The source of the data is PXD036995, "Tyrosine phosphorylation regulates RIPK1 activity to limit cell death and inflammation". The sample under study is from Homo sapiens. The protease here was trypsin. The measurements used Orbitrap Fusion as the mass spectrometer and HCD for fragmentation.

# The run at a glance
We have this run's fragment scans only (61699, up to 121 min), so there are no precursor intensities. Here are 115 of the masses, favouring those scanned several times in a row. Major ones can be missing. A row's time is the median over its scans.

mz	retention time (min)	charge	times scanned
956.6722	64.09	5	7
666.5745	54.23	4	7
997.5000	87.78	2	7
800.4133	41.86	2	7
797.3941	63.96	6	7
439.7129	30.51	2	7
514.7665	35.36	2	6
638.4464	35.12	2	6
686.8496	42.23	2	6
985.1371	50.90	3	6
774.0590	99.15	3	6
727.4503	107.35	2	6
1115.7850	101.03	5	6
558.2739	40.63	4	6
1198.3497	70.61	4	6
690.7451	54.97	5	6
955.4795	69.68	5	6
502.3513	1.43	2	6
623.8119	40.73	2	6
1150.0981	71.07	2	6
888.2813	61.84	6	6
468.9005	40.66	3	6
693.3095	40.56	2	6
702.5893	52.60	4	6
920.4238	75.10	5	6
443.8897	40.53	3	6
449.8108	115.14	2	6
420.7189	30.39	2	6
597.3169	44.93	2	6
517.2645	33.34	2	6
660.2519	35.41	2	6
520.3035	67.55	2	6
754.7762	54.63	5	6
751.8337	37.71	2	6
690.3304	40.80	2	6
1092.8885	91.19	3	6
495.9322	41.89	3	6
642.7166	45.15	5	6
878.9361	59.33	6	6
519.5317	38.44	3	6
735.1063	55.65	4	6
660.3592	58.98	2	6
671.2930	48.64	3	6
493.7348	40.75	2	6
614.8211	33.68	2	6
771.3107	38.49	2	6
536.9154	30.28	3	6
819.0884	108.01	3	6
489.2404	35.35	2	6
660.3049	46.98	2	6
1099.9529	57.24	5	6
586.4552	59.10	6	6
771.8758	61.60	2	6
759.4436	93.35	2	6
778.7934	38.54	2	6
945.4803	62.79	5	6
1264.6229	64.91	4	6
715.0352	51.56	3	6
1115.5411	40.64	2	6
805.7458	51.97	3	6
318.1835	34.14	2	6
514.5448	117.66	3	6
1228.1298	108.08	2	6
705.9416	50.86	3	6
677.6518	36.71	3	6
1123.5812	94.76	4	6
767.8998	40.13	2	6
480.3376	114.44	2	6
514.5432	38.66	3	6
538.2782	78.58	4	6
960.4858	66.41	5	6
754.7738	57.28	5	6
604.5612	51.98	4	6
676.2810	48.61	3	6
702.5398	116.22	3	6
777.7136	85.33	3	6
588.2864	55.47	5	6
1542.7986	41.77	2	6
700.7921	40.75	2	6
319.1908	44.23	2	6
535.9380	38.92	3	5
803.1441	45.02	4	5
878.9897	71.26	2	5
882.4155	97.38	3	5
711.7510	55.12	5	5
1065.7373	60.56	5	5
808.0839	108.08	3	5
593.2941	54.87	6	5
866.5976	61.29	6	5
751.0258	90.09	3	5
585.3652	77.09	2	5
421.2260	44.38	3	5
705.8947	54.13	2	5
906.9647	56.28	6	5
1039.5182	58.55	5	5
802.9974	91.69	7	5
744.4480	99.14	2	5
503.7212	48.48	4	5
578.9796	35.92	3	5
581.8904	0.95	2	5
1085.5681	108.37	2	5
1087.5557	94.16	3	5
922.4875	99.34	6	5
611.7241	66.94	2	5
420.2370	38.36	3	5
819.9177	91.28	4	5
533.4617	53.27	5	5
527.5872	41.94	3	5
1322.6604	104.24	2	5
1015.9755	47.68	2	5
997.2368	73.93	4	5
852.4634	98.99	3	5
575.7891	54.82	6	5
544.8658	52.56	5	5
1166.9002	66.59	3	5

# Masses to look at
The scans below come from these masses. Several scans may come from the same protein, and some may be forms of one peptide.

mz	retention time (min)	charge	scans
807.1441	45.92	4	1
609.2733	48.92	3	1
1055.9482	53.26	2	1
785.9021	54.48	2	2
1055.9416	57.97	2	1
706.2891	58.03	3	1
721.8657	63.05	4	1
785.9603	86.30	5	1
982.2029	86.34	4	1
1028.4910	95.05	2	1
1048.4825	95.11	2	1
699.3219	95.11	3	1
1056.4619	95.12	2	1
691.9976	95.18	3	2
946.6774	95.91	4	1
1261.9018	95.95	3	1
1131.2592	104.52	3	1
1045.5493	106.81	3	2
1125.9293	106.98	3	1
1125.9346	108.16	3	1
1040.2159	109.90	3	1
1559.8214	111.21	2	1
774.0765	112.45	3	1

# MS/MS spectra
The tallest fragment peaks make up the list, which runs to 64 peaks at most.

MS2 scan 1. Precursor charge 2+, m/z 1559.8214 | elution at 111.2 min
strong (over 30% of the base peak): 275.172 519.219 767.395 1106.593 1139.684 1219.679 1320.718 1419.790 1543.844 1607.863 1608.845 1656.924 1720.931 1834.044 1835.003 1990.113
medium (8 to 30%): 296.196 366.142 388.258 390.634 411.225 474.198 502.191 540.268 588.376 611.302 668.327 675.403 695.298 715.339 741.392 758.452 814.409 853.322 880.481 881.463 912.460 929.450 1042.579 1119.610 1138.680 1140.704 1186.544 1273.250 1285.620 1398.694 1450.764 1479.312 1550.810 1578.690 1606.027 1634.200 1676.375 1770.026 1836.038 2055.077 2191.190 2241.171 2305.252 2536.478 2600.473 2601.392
Fragment annotation: 275.172 y3+, 296.196 internal-PVV, 388.258 y4+, 411.225 internal-PVVD, 502.191 b5-NH3+, 519.219 b5+, 540.268 internal-PVVDE, 588.376 y6+, 611.302 internal-PVVDEA, 675.403 y7+, 715.339 b7+, 767.395 y15-NH3++, 814.409 b8+, 929.450 b9+, 1106.593 y11+, 1186.544 b12+, 1219.679 y12+, 1285.620 b13+, 1320.718 y13+, 1398.694 b14+, 1419.790 y14+, 1550.810 y15+, 1607.863 y16+, 1720.931 y17+, 1770.026 y18-CH4SO+, 1834.044 y18+, 1990.113 y20+, 2305.252 y23+
Leading candidate: GFDQAPVVDEAGVILGMVTLGNM[+15.9949]LSSLLAGK
Chance of being right: 99%
Source protein: Cystathionine beta-synthase (CBS, P35520)

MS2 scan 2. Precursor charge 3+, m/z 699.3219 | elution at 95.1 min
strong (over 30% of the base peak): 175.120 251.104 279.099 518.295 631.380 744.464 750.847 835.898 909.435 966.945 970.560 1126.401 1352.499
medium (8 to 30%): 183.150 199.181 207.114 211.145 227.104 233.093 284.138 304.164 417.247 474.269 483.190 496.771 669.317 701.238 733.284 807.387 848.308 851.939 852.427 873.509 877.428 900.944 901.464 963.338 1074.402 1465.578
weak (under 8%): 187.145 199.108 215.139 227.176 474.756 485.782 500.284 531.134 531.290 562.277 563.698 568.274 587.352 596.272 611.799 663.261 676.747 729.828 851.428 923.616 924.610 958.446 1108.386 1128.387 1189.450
Fragment annotation: 175.120 y1+, 187.145 internal-IT-CO, 199.108 internal-PE-CO, 199.181 internal-II-CO, 215.139 internal-IT, 227.104 internal-PE, 227.176 internal-II, 251.104 a2+, 279.099 b2+, 304.164 y2+, 417.247 y3+, 483.190 b4+, 485.782 y8++, 500.284 y4-H2O+, 518.295 y4+, 531.134 internal-YDD[+21.9819]D, 568.274 a5+, 596.272 b5+, 611.799 y10++, 631.380 y5+, 669.317 y11++, 744.464 y6+, 750.847 y12++, 807.387 y13++, 835.898 y14++, 873.509 y7+, 909.435 y15++, 966.945 y16++, 970.560 y8+, 1108.386 b9-H2O+, 1126.401 b9+, 1352.499 b11+, 1465.578 b12+
Leading candidate: YDFGIYDDDPEIITLER and a sodium ion in place of a proton (+21.982 Da), position not fixed by the fragments
Chance of being right: 90%
Source protein: DnaJ homolog subfamily C member 10 (DNAJC10, Q8IXB1)

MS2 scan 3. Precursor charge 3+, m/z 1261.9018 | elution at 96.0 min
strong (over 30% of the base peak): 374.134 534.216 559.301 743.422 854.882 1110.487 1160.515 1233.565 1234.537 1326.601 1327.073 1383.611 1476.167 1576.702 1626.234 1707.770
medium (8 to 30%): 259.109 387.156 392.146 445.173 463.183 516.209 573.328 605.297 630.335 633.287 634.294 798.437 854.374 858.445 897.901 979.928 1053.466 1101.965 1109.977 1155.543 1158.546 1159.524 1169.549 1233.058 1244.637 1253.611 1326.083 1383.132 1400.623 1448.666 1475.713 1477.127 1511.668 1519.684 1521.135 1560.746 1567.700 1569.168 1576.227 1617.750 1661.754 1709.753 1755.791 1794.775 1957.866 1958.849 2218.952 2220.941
Fragment annotation: 259.109 b2-H2O+, 374.134 b3-H2O+, 392.146 b3+, 445.173 b4-H2O+, 463.183 b4+, 516.209 b5-H2O+, 534.216 b5+, 559.301 y4+, 605.297 a6+, 630.335 y5+, 633.287 b6+, 743.422 y6+, 854.374 y14++, 854.882 y14++ isotope, 858.445 y7+, 897.901 y15++, 1109.977 y18++, 1110.487 y18++ isotope, 1155.543 y9+, 1159.524 y19++, 1233.058 y20++, 1233.565 y20++ isotope, 1326.083 y21++, 1448.666 b13-H2O+, 1521.135 b26++, 1567.700 y26-NH3++, 1569.168 b27-NH3++, 1576.227 y26++, 1661.754 b29++, 1707.770 y14+, 1794.775 y15+, 1957.866 y16+, 2218.952 y18+
Leading candidate: EFDAAVNSGELWFVNFYSPGC[+71.0371]SHC[+57.0215]HDLAPTWR
Chance of being right: 70%
Source protein: DnaJ homolog subfamily C member 10 (DNAJC10, Q8IXB1), if the peptide is right

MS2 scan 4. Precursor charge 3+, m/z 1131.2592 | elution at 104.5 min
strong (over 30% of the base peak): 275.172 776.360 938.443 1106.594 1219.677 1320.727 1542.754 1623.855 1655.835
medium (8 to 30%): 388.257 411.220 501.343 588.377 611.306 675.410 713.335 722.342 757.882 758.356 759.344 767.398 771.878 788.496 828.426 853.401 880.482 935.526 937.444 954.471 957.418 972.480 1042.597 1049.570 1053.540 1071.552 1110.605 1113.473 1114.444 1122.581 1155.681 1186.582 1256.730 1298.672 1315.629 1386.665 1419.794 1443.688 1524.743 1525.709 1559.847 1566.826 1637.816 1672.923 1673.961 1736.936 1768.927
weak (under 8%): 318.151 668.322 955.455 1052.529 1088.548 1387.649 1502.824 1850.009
Compared with scan 1, the neutral mass is about 273.13 Da heavier. Recurring here: that scan's y3+, y4+, y6+, y7+, y11+, y12+, y13+ and y14+.
Fragment annotation: 275.172 y3+, 318.151 internal-LGM[+15.9949], 388.257 y4+, 501.343 y5+, 588.377 y6+, 611.306 internal-PVVDEA, 675.410 y7+, 713.335 b14-H2O++, 722.342 b14++, 758.356 b7-H2O+, 759.344 b7-NH3+, 771.878 b15++, 776.360 b7+, 788.496 y8+, 828.426 b16++, 935.526 y9+, 954.471 b9-H2O+, 955.455 b9-NH3+, 972.480 b9+, 1042.597 y11-CH4SO+, 1049.570 y10+, 1053.540 b10-H2O+, 1071.552 b10+, 1106.594 y11+, 1155.681 y12-CH4SO+, 1186.582 b11+, 1219.677 y12+, 1256.730 y13-CH4SO+, 1315.629 b12+, 1320.727 y13+, 1386.665 b13+, 1419.794 y14+, 1443.688 b14+, 1502.824 y15-CH4SO+, 1524.743 b15-H2O+, 1525.709 b15-NH3+, 1542.754 b15+, 1559.847 y16-CH4SO+, 1566.826 y15+, 1623.855 y16+, 1637.816 b16-H2O+, 1655.835 b16+, 1736.936 y17+, 1768.927 b17+, 1850.009 y18+
Leading candidate: EKGFDQAPVVDEAGVILGM[+15.9949]VTLGNM[+15.9949]LSSLLAGK
Chance of being right: 99%
Source protein: Cystathionine beta-synthase (CBS, P35520)

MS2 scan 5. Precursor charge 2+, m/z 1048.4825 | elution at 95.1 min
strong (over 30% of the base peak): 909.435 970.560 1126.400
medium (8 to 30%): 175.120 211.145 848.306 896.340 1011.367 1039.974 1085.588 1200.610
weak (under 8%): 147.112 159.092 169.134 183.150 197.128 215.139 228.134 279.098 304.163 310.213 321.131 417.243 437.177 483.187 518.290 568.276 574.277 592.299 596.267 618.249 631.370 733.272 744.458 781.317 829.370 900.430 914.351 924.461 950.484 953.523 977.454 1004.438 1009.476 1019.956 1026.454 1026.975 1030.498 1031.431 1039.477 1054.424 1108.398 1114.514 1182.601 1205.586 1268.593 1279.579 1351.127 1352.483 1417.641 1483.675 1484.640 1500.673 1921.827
Same neutral mass as scan 2, in a different charge state and at about the same time. A modification may sit on another residue here, which would move the fragments between the two sites. The peaks in common include scan 2's y1+, y2+, y3+, y4+, y5+, y6+, y8+ and y15++.
Fragment annotation: 175.120 y1+, 197.128 internal-IT-H2O, 215.139 internal-IT, 279.098 b2+, 304.163 y2+, 417.243 y3+, 483.187 b4+, 518.290 y4+, 568.276 a5+, 592.299 y10-NH3++, 596.267 b5+, 631.370 y5+, 744.458 y6+, 896.340 b7+, 900.430 y15-H2O++, 909.435 y15++, 953.523 y8-NH3+, 970.560 y8+, 1011.367 b8+, 1039.477 precursor-H2O++, 1039.974 precursor-NH3++, 1085.588 y9+, 1108.398 b9-H2O+, 1126.400 b9+, 1182.601 y10-H2O+, 1200.610 y10+, 1352.483 b11+, 1483.675 y12-NH3+, 1500.673 y12+, 1921.827 b16+
Leading candidate: YDFGIYDDDPEIITLER and a sodium ion in place of a proton (+21.982 Da), position not fixed by the fragments
Chance of being right: 90%
Source protein: DnaJ homolog subfamily C member 10 (DNAJC10, Q8IXB1)

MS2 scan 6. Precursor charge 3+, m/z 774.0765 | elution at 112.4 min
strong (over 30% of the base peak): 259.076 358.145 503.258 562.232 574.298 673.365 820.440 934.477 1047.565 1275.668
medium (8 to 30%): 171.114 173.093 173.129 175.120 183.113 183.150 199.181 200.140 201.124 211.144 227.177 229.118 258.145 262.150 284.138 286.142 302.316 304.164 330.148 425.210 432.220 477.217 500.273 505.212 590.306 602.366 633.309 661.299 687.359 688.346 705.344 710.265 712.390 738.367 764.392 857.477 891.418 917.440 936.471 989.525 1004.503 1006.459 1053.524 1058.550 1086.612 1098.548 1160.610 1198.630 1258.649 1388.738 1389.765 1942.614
Fragment annotation: 171.114 internal-VA, 173.093 internal-TA, 173.129 internal-VT-CO, 175.120 y1+, 183.113 internal-VT-H2O, 199.181 internal-LL-CO, 201.124 internal-VT, 227.177 internal-LL, 229.118 internal-ID, 259.076 b2+, 304.164 y2+, 330.148 a3+, 358.145 b3+, 432.220 y3+, 477.217 a4+, 503.258 y4+, 505.212 b4+, 562.232 b5+, 574.298 y5+, 633.309 a6+, 661.299 b6+, 673.365 y6+, 820.440 y7+, 917.440 y8-NH3+, 934.477 y8+, 1047.565 y9+, 1160.610 precursor++, 1258.649 y11-NH3+, 1275.668 y11+, 1388.738 y12+
Leading candidate: [-17.0265]-QM[+15.9949]VFGVVTAIDLLNFVAAQER
Chance of being right: 99%
Source protein: Cystathionine beta-synthase (CBS, P35520)

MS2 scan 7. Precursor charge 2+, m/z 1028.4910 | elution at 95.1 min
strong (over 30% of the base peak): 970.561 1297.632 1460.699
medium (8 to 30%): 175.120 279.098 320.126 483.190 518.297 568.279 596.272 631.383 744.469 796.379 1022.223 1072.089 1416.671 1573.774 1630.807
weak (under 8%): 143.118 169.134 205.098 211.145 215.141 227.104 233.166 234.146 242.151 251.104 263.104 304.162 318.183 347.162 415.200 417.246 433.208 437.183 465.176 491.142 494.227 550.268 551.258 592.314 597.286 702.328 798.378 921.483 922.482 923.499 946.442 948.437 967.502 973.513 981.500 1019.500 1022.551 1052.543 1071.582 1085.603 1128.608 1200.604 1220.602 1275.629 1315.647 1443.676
Against scan 2, the neutral mass is about 39.98 Da lighter. Shared peaks include scan 2's b5+, y1+, y2+, y3+, y4+, y5+, y6+ and y8+.
Fragment annotation: 175.120 y1+, 205.098 internal-FG, 215.141 internal-IT, 227.104 internal-PE, 251.104 a2+, 263.104 internal-DF, 279.098 b2+, 304.162 y2+, 318.183 internal-FGI, 320.126 internal-DFG, 417.246 y3+, 433.208 internal-DFGI, 465.176 b4-H2O+, 483.190 b4+, 491.142 internal-YD[-18.0106]DD, 518.297 y4+, 568.279 a5+, 596.272 b5+, 631.383 y5+, 744.469 y6+, 970.561 y8+, 1085.603 y9+, 1200.604 y10+, 1297.632 y11+, 1443.676 y12-NH3+, 1460.699 y12+, 1573.774 y13+, 1630.807 y14+
Leading candidate: YDFGIYD[-18.0106]DDPEIITLER
Chance of being right: 85%
Source protein: DnaJ homolog subfamily C member 10 (DNAJC10, Q8IXB1)

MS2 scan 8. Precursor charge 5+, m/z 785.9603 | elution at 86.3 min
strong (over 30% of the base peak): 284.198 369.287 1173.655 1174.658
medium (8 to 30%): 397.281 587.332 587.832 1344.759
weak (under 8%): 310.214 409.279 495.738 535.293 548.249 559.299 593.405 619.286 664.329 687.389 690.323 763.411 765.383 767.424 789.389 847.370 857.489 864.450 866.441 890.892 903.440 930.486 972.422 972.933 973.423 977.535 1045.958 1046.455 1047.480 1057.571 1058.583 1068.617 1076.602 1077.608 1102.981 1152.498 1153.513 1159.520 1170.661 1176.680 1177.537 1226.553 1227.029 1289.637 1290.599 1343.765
Fragment annotation: 495.738 b9++, 548.249 b4+, 559.299 y4+, 619.286 b5+, 690.323 b6+, 789.389 b7+, 847.370 y14++, 890.892 y15++, 903.440 b8+, 972.422 y16++, 973.423 b9-NH3+, 1045.958 y17++, 1046.455 y26+++, 1047.480 b10+, 1102.981 y18++, 1152.498 y19++, 1159.520 b11-NH3+, 1289.637 b12+
Leading candidate: REFDAAVNSGELWFVNFYSPGC[+57.0215]SHC[+57.0215]HDLAPTWR
Chance of being right: 90%
Source protein: DnaJ homolog subfamily C member 10 (DNAJC10, Q8IXB1)
Probable second peptide in the scan: ILGIPVIVTEQYPK, 2+, precursor 785.47. Ions: 284.198 b3+, 397.281 b4+, 535.293 y4+, 593.405 b6+, 664.329 y5+, 765.383 y6+, 864.450 y7+, 977.535 y8+, 1076.602 y9+, 1173.655 y10+, 1343.765 y12+

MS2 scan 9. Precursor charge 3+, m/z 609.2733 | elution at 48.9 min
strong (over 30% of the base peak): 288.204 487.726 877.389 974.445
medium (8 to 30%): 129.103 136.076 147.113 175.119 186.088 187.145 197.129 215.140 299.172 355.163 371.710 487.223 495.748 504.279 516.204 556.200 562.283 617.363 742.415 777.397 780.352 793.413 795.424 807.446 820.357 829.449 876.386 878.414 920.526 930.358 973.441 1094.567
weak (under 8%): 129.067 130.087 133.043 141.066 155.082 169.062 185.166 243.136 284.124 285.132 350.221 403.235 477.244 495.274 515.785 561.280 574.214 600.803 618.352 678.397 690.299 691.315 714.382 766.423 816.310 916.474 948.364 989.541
Fragment annotation: 133.043 imm C(cam), 136.076 imm Y, 175.119 y1+, 288.204 y2+, 403.235 y3+, 504.279 y4+, 516.204 b8-H2O++, 556.200 b4-H2O+, 574.214 b4+, 617.363 y5+, 777.397 y6+, 816.310 b6-H2O+, 930.358 b7-H2O+, 948.364 b7+
Leading candidate: EC[+57.0215]FHPYNTC[+57.0215]ITDLR
Chance of being right: 99%
Source protein: N-acylneuraminate-9-phosphatase (NANP, Q8TBE9)
Probable second peptide in the scan: ANIVHLM[+15.9949]LSSPEQIQK, 3+, precursor 608.66. Ions: 147.113 y1+, 186.088 b2+, 299.172 b3+, 742.415 y6+, 795.424 b7+, 829.449 y7+, 916.474 y8+

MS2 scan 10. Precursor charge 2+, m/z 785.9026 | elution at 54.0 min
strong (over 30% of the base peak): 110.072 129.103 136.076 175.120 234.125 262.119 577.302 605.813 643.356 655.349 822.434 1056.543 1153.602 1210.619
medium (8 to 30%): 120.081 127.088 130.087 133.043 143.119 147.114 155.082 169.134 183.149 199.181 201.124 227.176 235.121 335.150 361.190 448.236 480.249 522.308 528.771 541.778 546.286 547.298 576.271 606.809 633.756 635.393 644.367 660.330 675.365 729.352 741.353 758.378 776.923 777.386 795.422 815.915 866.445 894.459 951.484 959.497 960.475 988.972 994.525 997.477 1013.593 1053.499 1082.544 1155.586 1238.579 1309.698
Fragment annotation: 110.072 imm H, 120.081 imm F, 127.088 internal-GP-CO, 133.043 imm C(cam), 155.082 internal-GP, 175.120 y1+, 234.125 a2+, 235.121 internal-PH, 262.119 b2+, 335.150 y2+, 361.190 b3+, 448.236 y3+, 480.249 y7++, 528.771 y8++, 547.298 y4+, 577.302 y9++, 605.813 y10++, 655.349 y11++, 675.365 y5+, 777.386 precursor-NH3++, 822.434 y6+, 959.497 y7+, 1056.543 y8+, 1153.602 y9+, 1210.619 y10+, 1309.698 y11+
Leading candidate: NFVGPPHFQVIC[+57.0215]R
Chance of being right: 99%
Source protein: Cytoplasmic FMR1-interacting protein 1 (CYFIP1, Q7L576)

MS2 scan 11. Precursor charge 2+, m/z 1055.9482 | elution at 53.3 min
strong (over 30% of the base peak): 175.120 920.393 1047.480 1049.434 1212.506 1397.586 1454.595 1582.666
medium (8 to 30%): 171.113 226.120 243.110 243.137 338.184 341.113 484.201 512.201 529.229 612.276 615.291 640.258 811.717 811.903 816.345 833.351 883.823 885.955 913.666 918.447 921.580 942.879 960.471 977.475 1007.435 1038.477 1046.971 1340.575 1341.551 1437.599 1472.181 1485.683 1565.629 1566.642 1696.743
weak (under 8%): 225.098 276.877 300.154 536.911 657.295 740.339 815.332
Fragment annotation: 171.113 b2+, 175.120 y1+, 243.110 internal-NQ, 243.137 internal-LE, 300.154 b3+, 338.184 y2+, 512.201 b5-NH3+, 529.229 b5+, 615.291 y4+, 640.258 b6-NH3+, 657.295 b6+, 816.345 y5-NH3+, 833.351 y5+, 920.393 y6+, 1049.434 y7+, 1212.506 y8+, 1340.575 y9+, 1397.586 y10+, 1437.599 y11-NH3+, 1454.595 y11+, 1565.629 y12-NH3+, 1566.642 y12-NH3+ isotope, 1582.666 y12+
Leading candidate: GLEDNQGGQYESW[+31.9898]NYYR
Chance of being right: 90%
Source protein: DnaJ homolog subfamily C member 10 (DNAJC10, Q8IXB1)

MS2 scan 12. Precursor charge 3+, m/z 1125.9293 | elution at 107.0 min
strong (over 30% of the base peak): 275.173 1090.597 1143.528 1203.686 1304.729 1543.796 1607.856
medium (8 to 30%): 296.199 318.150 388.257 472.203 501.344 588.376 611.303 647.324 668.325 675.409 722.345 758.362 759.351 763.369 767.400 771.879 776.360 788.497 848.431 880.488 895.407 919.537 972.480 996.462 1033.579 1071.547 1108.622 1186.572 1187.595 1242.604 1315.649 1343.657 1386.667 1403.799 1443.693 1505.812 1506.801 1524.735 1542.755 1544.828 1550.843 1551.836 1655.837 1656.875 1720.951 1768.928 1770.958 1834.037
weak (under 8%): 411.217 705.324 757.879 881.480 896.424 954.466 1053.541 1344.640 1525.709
Relative to scan 4, the neutral mass is about 15.99 Da lighter. Recurring here: that scan's b16+, b17+, y3+, y4+, y5+, y6+, y7+ and y8+. Shifted by that mass: scan 4's y9+ to 919.537, y10+ to 1033.579, y11+ to 1090.597, y12+ to 1203.686, y13+ to 1304.729.
Fragment annotation: 275.173 y3+, 296.199 internal-PVV, 318.150 internal-LGM[+15.9949], 388.257 y4+, 501.344 y5+, 588.376 y6+, 675.409 y7+, 705.324 b6+, 722.345 b14++, 758.362 b7-H2O+, 763.369 b15-NH3++, 767.400 y15-NH3++, 771.879 b15++, 776.360 b7+, 788.497 y8+, 919.537 y9+, 954.466 b9-H2O+, 972.480 b9+, 1033.579 y10+, 1053.541 b10-H2O+, 1071.547 b10+, 1090.597 y11+, 1186.572 b11+, 1203.686 y12+, 1304.729 y13+, 1386.667 b13+, 1403.799 y14+, 1443.693 b14+, 1524.735 b15-H2O+, 1525.709 b15-NH3+, 1542.755 b15+, 1550.843 y15+, 1551.836 y15+ isotope, 1607.856 y16+, 1655.837 b16+, 1720.951 y17+, 1768.928 b17+, 1834.037 y18+
Leading candidate: EKGFDQAPVVDEAGVILGM[+15.9949]VTLGNMLSSLLAGK
Chance of being right: 99%
Source protein: Cystathionine beta-synthase (CBS, P35520)

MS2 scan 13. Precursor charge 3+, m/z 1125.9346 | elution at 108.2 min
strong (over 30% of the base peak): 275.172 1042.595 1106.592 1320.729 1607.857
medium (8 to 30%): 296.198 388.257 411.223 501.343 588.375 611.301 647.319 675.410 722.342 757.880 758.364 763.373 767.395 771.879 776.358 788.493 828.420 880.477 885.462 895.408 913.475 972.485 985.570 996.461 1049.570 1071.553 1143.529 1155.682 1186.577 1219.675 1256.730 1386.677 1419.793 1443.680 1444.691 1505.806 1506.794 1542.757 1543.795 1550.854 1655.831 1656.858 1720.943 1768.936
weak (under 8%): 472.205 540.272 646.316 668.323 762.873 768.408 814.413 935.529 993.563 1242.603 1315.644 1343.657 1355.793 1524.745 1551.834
The same precursor as scan 12. A modification may sit on another residue here, which would move the fragments between the two sites. Shared peaks include that scan's y4+, y5+, y6+, y7+, y8+, y15+, y16+ and y17+.
Fragment annotation: 275.172 y3+, 296.198 internal-PVV, 388.257 y4+, 411.223 internal-PVVD, 501.343 y5+, 540.272 internal-PVVDE, 588.375 y6+, 675.410 y7+, 722.342 b14++, 762.873 b15-H2O++, 763.373 b15-NH3++, 771.879 b15++, 776.358 b7+, 788.493 y8+, 828.420 b16++, 913.475 b18++, 935.529 y9+, 972.485 b9+, 985.570 y10-CH4SO+, 1042.595 y11-CH4SO+, 1049.570 y10+, 1071.553 b10+, 1106.592 y11+, 1155.682 y12-CH4SO+, 1186.577 b11+, 1219.675 y12+, 1256.730 y13-CH4SO+, 1320.729 y13+, 1355.793 y14-CH4SO+, 1419.793 y14+, 1443.680 b14+, 1444.691 b14+ isotope, 1524.745 b15-H2O+, 1542.757 b15+, 1550.854 y15+, 1607.857 y16+, 1655.831 b16+, 1720.943 y17+, 1768.936 b17+
Leading candidate: EKGFDQAPVVDEAGVILGMVTLGNM[+15.9949]LSSLLAGK
Chance of being right: 99%
Source protein: Cystathionine beta-synthase (CBS, P35520)

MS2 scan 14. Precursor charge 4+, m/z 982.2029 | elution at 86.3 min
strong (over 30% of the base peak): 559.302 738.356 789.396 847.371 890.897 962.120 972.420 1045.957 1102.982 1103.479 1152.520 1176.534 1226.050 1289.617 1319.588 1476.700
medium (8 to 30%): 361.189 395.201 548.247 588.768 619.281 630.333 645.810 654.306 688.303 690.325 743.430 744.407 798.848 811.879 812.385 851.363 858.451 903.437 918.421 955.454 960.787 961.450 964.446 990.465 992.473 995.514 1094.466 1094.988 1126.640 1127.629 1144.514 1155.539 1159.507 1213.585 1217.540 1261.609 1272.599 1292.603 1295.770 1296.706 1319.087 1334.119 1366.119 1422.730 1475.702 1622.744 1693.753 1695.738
Same neutral mass as scan 8, at another charge and at about the same time. Recurring here: that scan's b12+, y4+, y14++, y15++, y16++, y17++, y18++ and y19++.
Fragment annotation: 361.189 internal-FVN, 395.201 b7++, 548.247 b4+, 559.302 y4+, 588.768 b11++, 619.281 b5+, 630.333 y5+, 690.325 b6+, 738.356 b13++, 743.430 y6+, 789.396 b7+, 798.848 y13++, 811.879 b14++, 812.385 b14++ isotope, 847.371 y14++, 858.451 y7+, 890.897 y15++, 903.437 b8+, 972.420 y16++, 990.465 b9+, 995.514 y8+, 1045.957 y17++, 1094.466 y18-NH3++, 1102.982 y18++, 1103.479 y18++ isotope, 1152.520 y19++, 1155.539 y9+, 1159.507 b11-NH3+, 1176.534 b11+, 1217.540 y20-NH3++, 1226.050 y20++, 1272.599 b12-NH3+, 1289.617 b12+, 1292.603 y10+, 1319.087 y21++, 1319.588 y21++ isotope, 1475.702 b13+, 1476.700 b13+ isotope, 1622.744 b14+, 1693.753 y14+
Leading candidate: REFDAAVNSGELWFVNFYSPGC[+57.0215]SHC[+57.0215]HDLAPTWR
Chance of being right: 99%
Source protein: DnaJ homolog subfamily C member 10 (DNAJC10, Q8IXB1)

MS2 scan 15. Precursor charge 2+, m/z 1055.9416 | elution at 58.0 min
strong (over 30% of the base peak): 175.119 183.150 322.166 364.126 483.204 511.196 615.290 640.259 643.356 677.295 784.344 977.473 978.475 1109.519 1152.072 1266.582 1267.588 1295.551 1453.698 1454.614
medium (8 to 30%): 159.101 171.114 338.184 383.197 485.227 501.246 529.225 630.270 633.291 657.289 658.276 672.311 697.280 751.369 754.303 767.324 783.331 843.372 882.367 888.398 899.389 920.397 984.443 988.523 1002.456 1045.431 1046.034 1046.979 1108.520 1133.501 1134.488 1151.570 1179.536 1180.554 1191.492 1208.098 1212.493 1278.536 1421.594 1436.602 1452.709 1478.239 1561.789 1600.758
The same precursor as scan 11, but 5 min later. The peaks in common include that scan's b5+, b6+, y1+, y2+, y4+, y6+, y8+ and y11+.
Fragment annotation: 171.114 b2+, 175.119 y1+, 338.184 y2+, 501.246 y3+, 529.225 b5+, 615.290 y4+, 640.259 b6-NH3+, 657.289 b6+, 697.280 b7-NH3+, 754.303 b8-NH3+, 783.331 y12-NH3++, 882.367 b9-NH3+, 899.389 b9+, 920.397 y6+, 1045.431 b10-NH3+, 1191.492 b11+, 1212.493 y8+, 1278.536 b12+, 1436.602 y11-H2O+, 1454.614 y11+
Leading candidate: GLEDNQGGQYESW[+31.9898]NYYR
Chance of being right: 85%
Source protein: DnaJ homolog subfamily C member 10 (DNAJC10, Q8IXB1)

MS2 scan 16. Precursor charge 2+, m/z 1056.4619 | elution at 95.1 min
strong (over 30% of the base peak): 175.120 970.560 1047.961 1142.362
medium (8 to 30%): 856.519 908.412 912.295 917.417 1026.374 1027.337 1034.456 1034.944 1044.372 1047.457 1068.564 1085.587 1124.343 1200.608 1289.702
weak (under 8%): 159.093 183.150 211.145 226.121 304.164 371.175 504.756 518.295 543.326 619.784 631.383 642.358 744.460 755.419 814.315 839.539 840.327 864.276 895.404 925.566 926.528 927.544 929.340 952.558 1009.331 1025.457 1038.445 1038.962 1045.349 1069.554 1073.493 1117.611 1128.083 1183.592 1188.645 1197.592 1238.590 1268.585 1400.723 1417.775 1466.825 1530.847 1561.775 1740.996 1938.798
Compared with scan 5, the neutral mass is about 15.96 Da heavier. The peaks in common include that scan's y1+, y2+, y4+, y5+, y6+, y8+, y9+ and y10+. Shifted by that mass: scan 5's b7+ to 912.295, b8+ to 1027.337, b9+ to 1142.362.
Fragment annotation: 175.120 y1+, 304.164 y2+, 518.295 y4+, 631.383 y5+, 744.460 y6+, 912.295 b7+, 952.558 y8-H2O+, 970.560 y8+, 1009.331 b8-H2O+, 1027.337 b8+, 1047.457 precursor-H2O++, 1047.961 precursor-NH3++, 1068.564 y9-NH3+, 1085.587 y9+, 1124.343 b9-H2O+, 1142.362 b9+, 1183.592 y10-NH3+, 1200.608 y10+
Leading candidate: YDFGIYDDDPEIITLER plus a calcium ion in place of two protons (+37.947 Da), site not determined
Chance of being right: 90%
Source protein: DnaJ homolog subfamily C member 10 (DNAJC10, Q8IXB1)

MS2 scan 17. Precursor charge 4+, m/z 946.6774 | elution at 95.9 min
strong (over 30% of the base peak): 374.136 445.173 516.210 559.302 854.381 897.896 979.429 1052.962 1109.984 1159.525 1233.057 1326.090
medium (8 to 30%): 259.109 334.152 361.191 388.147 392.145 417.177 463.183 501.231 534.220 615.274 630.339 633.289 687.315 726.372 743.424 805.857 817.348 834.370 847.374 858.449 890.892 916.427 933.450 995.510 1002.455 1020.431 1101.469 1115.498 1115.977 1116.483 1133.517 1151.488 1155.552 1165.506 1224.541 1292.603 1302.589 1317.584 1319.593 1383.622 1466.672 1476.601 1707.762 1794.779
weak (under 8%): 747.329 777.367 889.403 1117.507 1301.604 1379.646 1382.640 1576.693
Relative to scan 14, this peptide measures about 142.10 Da lighter. Recurring here: that scan's y4+, y5+, y6+, y7+, y8+, y9+ and y10+.
Fragment annotation: 259.109 b2-H2O+, 361.191 internal-FVN, 374.136 b3-H2O+, 388.147 internal-NSGE, 392.145 b3+, 445.173 b4-H2O+, 463.183 b4+, 516.210 b5-H2O+, 534.220 b5+, 559.302 y4+, 615.274 b6-H2O+, 630.339 y5+, 633.289 b6+, 743.424 y6+, 747.329 b7+, 805.857 y13++, 817.348 b8-NH3+, 834.370 b8+, 854.381 y14++, 858.449 y7+, 897.896 y15++, 979.429 y16++, 995.510 y8+, 1020.431 b10+, 1052.962 y17++, 1101.469 y18-NH3++, 1109.984 y18++, 1115.498 b11-H2O+, 1116.483 b11-NH3+, 1133.517 b11+, 1155.552 y9+, 1159.525 y19++, 1224.541 y20-NH3++, 1233.057 y20++, 1292.603 y10+, 1301.604 b12-H2O+, 1317.584 y21-NH3++, 1319.593 b12+, 1326.090 y21++, 1379.646 y11+, 1382.640 y22++, 1466.672 b13+, 1707.762 y14+, 1794.779 y15+
Leading candidate: EFDAAVNSGELWFVNFYSPGC[+71.0371]SHC[+57.0215]HDLAPTWR
Chance of being right: 70%
Source protein: DnaJ homolog subfamily C member 10 (DNAJC10, Q8IXB1), if the peptide is right

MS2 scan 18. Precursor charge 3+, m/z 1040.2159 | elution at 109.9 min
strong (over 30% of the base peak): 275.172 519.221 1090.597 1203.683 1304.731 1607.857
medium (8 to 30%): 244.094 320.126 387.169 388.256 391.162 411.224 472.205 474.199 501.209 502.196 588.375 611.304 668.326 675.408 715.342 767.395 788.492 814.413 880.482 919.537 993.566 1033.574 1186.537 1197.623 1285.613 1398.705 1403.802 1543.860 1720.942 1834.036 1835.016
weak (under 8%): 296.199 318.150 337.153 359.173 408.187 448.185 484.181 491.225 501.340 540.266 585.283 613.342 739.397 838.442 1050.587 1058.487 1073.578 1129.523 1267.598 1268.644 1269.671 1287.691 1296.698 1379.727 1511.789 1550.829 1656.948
Same neutral mass as scan 1, in a different charge state. A modification may sit on another residue here, which would move the fragments between the two sites. Recurring here: scan 1's y3+, y4+, y6+, y7+, y15+, y16+, y17+ and y18+.
Fragment annotation: 244.094 internal-DQ, 275.172 y3+, 296.199 internal-PVV, 318.150 internal-LGM[+15.9949], 320.126 b3+, 388.256 y4+, 391.162 internal-FDQ, 411.224 internal-PVVD, 448.185 b4+, 491.225 a5+, 501.209 b5-H2O+, 501.340 y5+, 502.196 b5-NH3+, 519.221 b5+, 540.266 internal-PVVDE, 588.375 y6+, 611.304 internal-PVVDEA, 675.408 y7+, 715.342 b7+, 788.492 y8+, 814.413 b8+, 919.537 y9+, 1033.574 y10+, 1058.487 b10+, 1073.578 y11-NH3+, 1090.597 y11+, 1129.523 b11+, 1186.537 b12+, 1203.683 y12+, 1267.598 b13-H2O+, 1285.613 b13+, 1304.731 y13+, 1398.705 b14+, 1403.802 y14+, 1511.789 b15+, 1543.860 y16-CH4SO+, 1550.829 y15+, 1607.857 y16+, 1656.948 y17-CH4SO+, 1720.942 y17+, 1834.036 y18+
Leading candidate: GFDQAPVVDEAGVILGM[+15.9949]VTLGNMLSSLLAGK
Chance of being right: 99%
Source protein: Cystathionine beta-synthase (CBS, P35520)

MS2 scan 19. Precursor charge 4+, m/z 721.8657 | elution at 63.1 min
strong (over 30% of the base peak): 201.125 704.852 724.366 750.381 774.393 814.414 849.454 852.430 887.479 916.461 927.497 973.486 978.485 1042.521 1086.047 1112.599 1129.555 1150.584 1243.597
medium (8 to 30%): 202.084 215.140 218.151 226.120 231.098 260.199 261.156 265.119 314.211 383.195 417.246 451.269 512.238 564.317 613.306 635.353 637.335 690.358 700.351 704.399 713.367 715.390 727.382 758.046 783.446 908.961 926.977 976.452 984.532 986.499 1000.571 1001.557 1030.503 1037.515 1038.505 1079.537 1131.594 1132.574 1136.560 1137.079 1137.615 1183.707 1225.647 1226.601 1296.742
Fragment annotation: 451.269 y3+, 637.335 y5+, 724.366 y17+++, 758.046 y18+++, 774.393 y6+, 852.430 y13++, 887.479 y7+, 908.961 y14++, 973.486 y15++, 1000.571 y8+, 1037.515 y16++, 1086.047 y17++, 1136.560 y18++, 1137.615 y9+
Leading candidate: ALEEGLTPQEIC[+57.0215]DKYHIIHADIYR
Chance of being right: 99%
Source protein: Methionine--tRNA ligase, cytoplasmic (MARS1, P56192)

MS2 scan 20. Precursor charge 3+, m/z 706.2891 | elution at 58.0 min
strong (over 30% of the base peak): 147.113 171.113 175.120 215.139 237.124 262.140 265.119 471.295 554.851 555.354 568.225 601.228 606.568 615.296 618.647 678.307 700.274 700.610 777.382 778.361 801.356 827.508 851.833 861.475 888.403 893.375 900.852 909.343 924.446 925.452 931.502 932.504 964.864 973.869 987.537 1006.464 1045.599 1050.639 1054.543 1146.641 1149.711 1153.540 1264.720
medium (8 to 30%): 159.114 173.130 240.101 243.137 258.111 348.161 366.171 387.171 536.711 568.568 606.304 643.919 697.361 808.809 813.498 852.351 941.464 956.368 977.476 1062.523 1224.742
Fragment annotation: 171.113 b2+, 175.120 y1+, 601.228 y8-NH3++, 606.568 y14+++, 615.296 y4+, 700.274 precursor-H2O+++, 700.610 precursor-NH3+++, 801.356 y5+, 851.833 y13++, 888.403 y6+, 900.852 y14-NH3++, 909.343 y14++, 964.864 y15-H2O++, 973.869 y15++
Leading candidate: GLEDNQGGQYESWNYYR with a potassium ion in place of a proton (+37.956 Da) (unlocalised)
Chance of being right: 40%
Source protein: DnaJ homolog subfamily C member 10 (DNAJC10, Q8IXB1), if the peptide is right

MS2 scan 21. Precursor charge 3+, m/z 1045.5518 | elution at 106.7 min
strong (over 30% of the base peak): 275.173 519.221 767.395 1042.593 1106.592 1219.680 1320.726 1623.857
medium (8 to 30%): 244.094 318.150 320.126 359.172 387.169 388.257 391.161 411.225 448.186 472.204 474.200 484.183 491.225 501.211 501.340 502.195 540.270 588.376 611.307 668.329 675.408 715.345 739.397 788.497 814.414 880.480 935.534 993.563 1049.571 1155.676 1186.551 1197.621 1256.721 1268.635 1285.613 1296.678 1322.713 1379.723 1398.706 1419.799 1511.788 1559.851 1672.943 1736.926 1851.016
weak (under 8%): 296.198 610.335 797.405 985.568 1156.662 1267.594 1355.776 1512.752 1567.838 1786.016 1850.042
Relative to scan 1, this peptide measures about 16.01 Da heavier. Recurring here: scan 1's y3+, y4+, y6+, y7+, y11+, y12+, y13+ and y14+. Shifted by that mass: that scan's y16+ to 1623.857, y17+ to 1736.926, y18+ to 1850.042.
Fragment annotation: 244.094 internal-DQ, 275.173 y3+, 296.198 internal-PVV, 318.150 internal-LGM[+15.9949], 320.126 b3+, 388.257 y4+, 391.161 internal-FDQ, 411.225 internal-PVVD, 448.186 b4+, 491.225 a5+, 501.211 b5-H2O+, 501.340 y5+, 502.195 b5-NH3+, 519.221 b5+, 540.270 internal-PVVDE, 588.376 y6+, 610.335 y12++, 611.307 internal-PVVDEA, 675.408 y7+, 715.345 b7+, 788.497 y8+, 814.414 b8+, 935.534 y9+, 985.568 y10-CH4SO+, 1042.593 y11-CH4SO+, 1049.571 y10+, 1106.592 y11+, 1155.676 y12-CH4SO+, 1186.551 b12+, 1219.680 y12+, 1256.721 y13-CH4SO+, 1267.594 b13-H2O+, 1285.613 b13+, 1320.726 y13+, 1398.706 b14+, 1419.799 y14+, 1511.788 b15+, 1559.851 y16-CH4SO+, 1623.857 y16+, 1672.943 y17-CH4SO+, 1736.926 y17+, 1786.016 y18-CH4SO+, 1850.042 y18+
Leading candidate: GFDQAPVVDEAGVILGM[+15.9949]VTLGNM[+15.9949]LSSLLAGK
Chance of being right: 99%
Source protein: Cystathionine beta-synthase (CBS, P35520)

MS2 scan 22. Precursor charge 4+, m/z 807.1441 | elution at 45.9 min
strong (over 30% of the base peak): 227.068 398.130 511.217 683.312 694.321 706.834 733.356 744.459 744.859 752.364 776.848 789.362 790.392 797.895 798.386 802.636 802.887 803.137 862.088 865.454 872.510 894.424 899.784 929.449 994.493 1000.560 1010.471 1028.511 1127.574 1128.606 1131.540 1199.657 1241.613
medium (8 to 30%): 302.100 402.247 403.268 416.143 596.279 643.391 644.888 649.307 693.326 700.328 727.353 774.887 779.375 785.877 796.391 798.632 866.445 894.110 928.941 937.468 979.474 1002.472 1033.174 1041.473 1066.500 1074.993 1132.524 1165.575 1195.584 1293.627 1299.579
Fragment annotation: none made
Leading candidate: not identified
Seems to contain ions of: EDGLAQQQTQLNLR, 2+, precursor 807.42. Ions: 302.100 b3+, 402.247 y3+, 643.391 y5+, 1000.560 y8+, 1128.606 y9+, 1199.657 y10+

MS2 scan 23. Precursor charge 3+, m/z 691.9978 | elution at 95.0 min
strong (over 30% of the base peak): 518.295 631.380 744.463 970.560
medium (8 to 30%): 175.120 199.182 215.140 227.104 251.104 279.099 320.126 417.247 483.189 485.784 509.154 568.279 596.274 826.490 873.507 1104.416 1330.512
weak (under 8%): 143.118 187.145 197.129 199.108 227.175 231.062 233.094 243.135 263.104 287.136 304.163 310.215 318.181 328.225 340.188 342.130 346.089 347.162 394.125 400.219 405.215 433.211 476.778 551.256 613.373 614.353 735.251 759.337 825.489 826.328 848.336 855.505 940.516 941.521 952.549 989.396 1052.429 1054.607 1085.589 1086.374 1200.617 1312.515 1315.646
Relative to scan 7, the neutral mass is about 18.00 Da heavier. The peaks in common include that scan's y2+, y3+, y4+, y5+, y6+, y8+, y9+ and y10+. Shifted by that mass: scan 7's y11+ to 1315.646.
Fragment annotation: 175.120 y1+, 187.145 internal-IT-CO, 197.129 internal-IT-H2O, 199.108 internal-PE-CO, 199.182 internal-II-CO, 215.140 internal-IT, 227.104 internal-PE, 227.175 internal-II, 231.062 internal-DD, 243.135 internal-EI, 251.104 a2+, 263.104 internal-DF, 279.099 b2+, 287.136 y2-NH3+, 304.163 y2+, 310.215 internal-IIT-H2O, 318.181 internal-FGI, 320.126 internal-DFG, 328.225 internal-IIT, 340.188 internal-PEI, 342.130 internal-DPE, 346.089 internal-DDD, 394.125 internal-YDD, 400.219 y3-NH3+, 417.247 y3+, 433.211 internal-DFGI, 476.778 y8-H2O++, 483.189 b4+, 485.784 y8++, 509.154 internal-YDDD, 518.295 y4+, 568.279 a5+, 596.274 b5+, 613.373 y5-H2O+, 614.353 y5-NH3+, 631.380 y5+, 744.463 y6+, 759.337 b6+, 855.505 y7-H2O+, 873.507 y7+, 952.549 y8-H2O+, 970.560 y8+, 989.396 b8+, 1085.589 y9+, 1104.416 b9+, 1200.617 y10+, 1312.515 b11-H2O+, 1315.646 y11+, 1330.512 b11+
Leading candidate: YDFGIYDDDPEIITLER
Chance of being right: 99%
Source protein: DnaJ homolog subfamily C member 10 (DNAJC10, Q8IXB1)

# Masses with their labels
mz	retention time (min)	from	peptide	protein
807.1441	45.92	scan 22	unlabelled	-
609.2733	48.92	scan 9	EC[+57.0215]FHPYNTC[+57.0215]ITDLR	NANP
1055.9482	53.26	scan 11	GLEDNQGGQYESW[+31.9898]NYYR	DNAJC10
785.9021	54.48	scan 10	NFVGPPHFQVIC[+57.0215]R	CYFIP1
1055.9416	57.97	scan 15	GLEDNQGGQYESW[+31.9898]NYYR	DNAJC10
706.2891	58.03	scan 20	GLEDNQGGQYESWNYYR with a potassium ion in place of a proton (+37.956 Da); the site is not settled (only a guess)	DNAJC10, if the peptide is right
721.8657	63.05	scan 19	ALEEGLTPQEIC[+57.0215]DKYHIIHADIYR	MARS1
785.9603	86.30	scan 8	REFDAAVNSGELWFVNFYSPGC[+57.0215]SHC[+57.0215]HDLAPTWR	DNAJC10
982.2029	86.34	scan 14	REFDAAVNSGELWFVNFYSPGC[+57.0215]SHC[+57.0215]HDLAPTWR	DNAJC10
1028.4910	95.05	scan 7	YDFGIYD[-18.0106]DDPEIITLER	DNAJC10
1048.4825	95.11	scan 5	YDFGIYDDDPEIITLER plus a sodium ion in place of a proton (+21.982 Da), site not determined	DNAJC10
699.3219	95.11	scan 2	YDFGIYDDDPEIITLER plus a sodium ion in place of a proton (+21.982 Da), site not determined	DNAJC10
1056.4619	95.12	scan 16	YDFGIYDDDPEIITLER with a calcium ion in place of two protons (+37.947 Da); the site is not settled	DNAJC10
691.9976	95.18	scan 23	YDFGIYDDDPEIITLER	DNAJC10
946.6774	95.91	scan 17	EFDAAVNSGELWFVNFYSPGC[+71.0371]SHC[+57.0215]HDLAPTWR (uncertain)	DNAJC10, if the peptide is right
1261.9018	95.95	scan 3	EFDAAVNSGELWFVNFYSPGC[+71.0371]SHC[+57.0215]HDLAPTWR (uncertain)	DNAJC10, if the peptide is right
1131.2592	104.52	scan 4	EKGFDQAPVVDEAGVILGM[+15.9949]VTLGNM[+15.9949]LSSLLAGK	CBS
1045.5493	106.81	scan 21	GFDQAPVVDEAGVILGM[+15.9949]VTLGNM[+15.9949]LSSLLAGK	CBS
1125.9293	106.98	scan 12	EKGFDQAPVVDEAGVILGM[+15.9949]VTLGNMLSSLLAGK	CBS
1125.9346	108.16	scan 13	EKGFDQAPVVDEAGVILGMVTLGNM[+15.9949]LSSLLAGK	CBS
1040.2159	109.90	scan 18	GFDQAPVVDEAGVILGM[+15.9949]VTLGNMLSSLLAGK	CBS
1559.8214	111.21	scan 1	GFDQAPVVDEAGVILGMVTLGNM[+15.9949]LSSLLAGK	CBS
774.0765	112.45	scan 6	[-17.0265]-QM[+15.9949]VFGVVTAIDLLNFVAAQER	CBS

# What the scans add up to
- Scans 1, 4, 6, 12, 13, 18 and 21: 3 peptides of Cystathionine beta-synthase (CBS, P35520). These scans cover residues 440-472 and 528-548 of its 551 residues.
- Scans 2, 5, 7, 8, 11, 14, 15, 16 and 23: 3 peptides of DnaJ homolog subfamily C member 10 (DNAJC10, Q8IXB1). These scans cover residues 103-169 of its 793 residues. Scans 3, 17 and 20 may belong here too.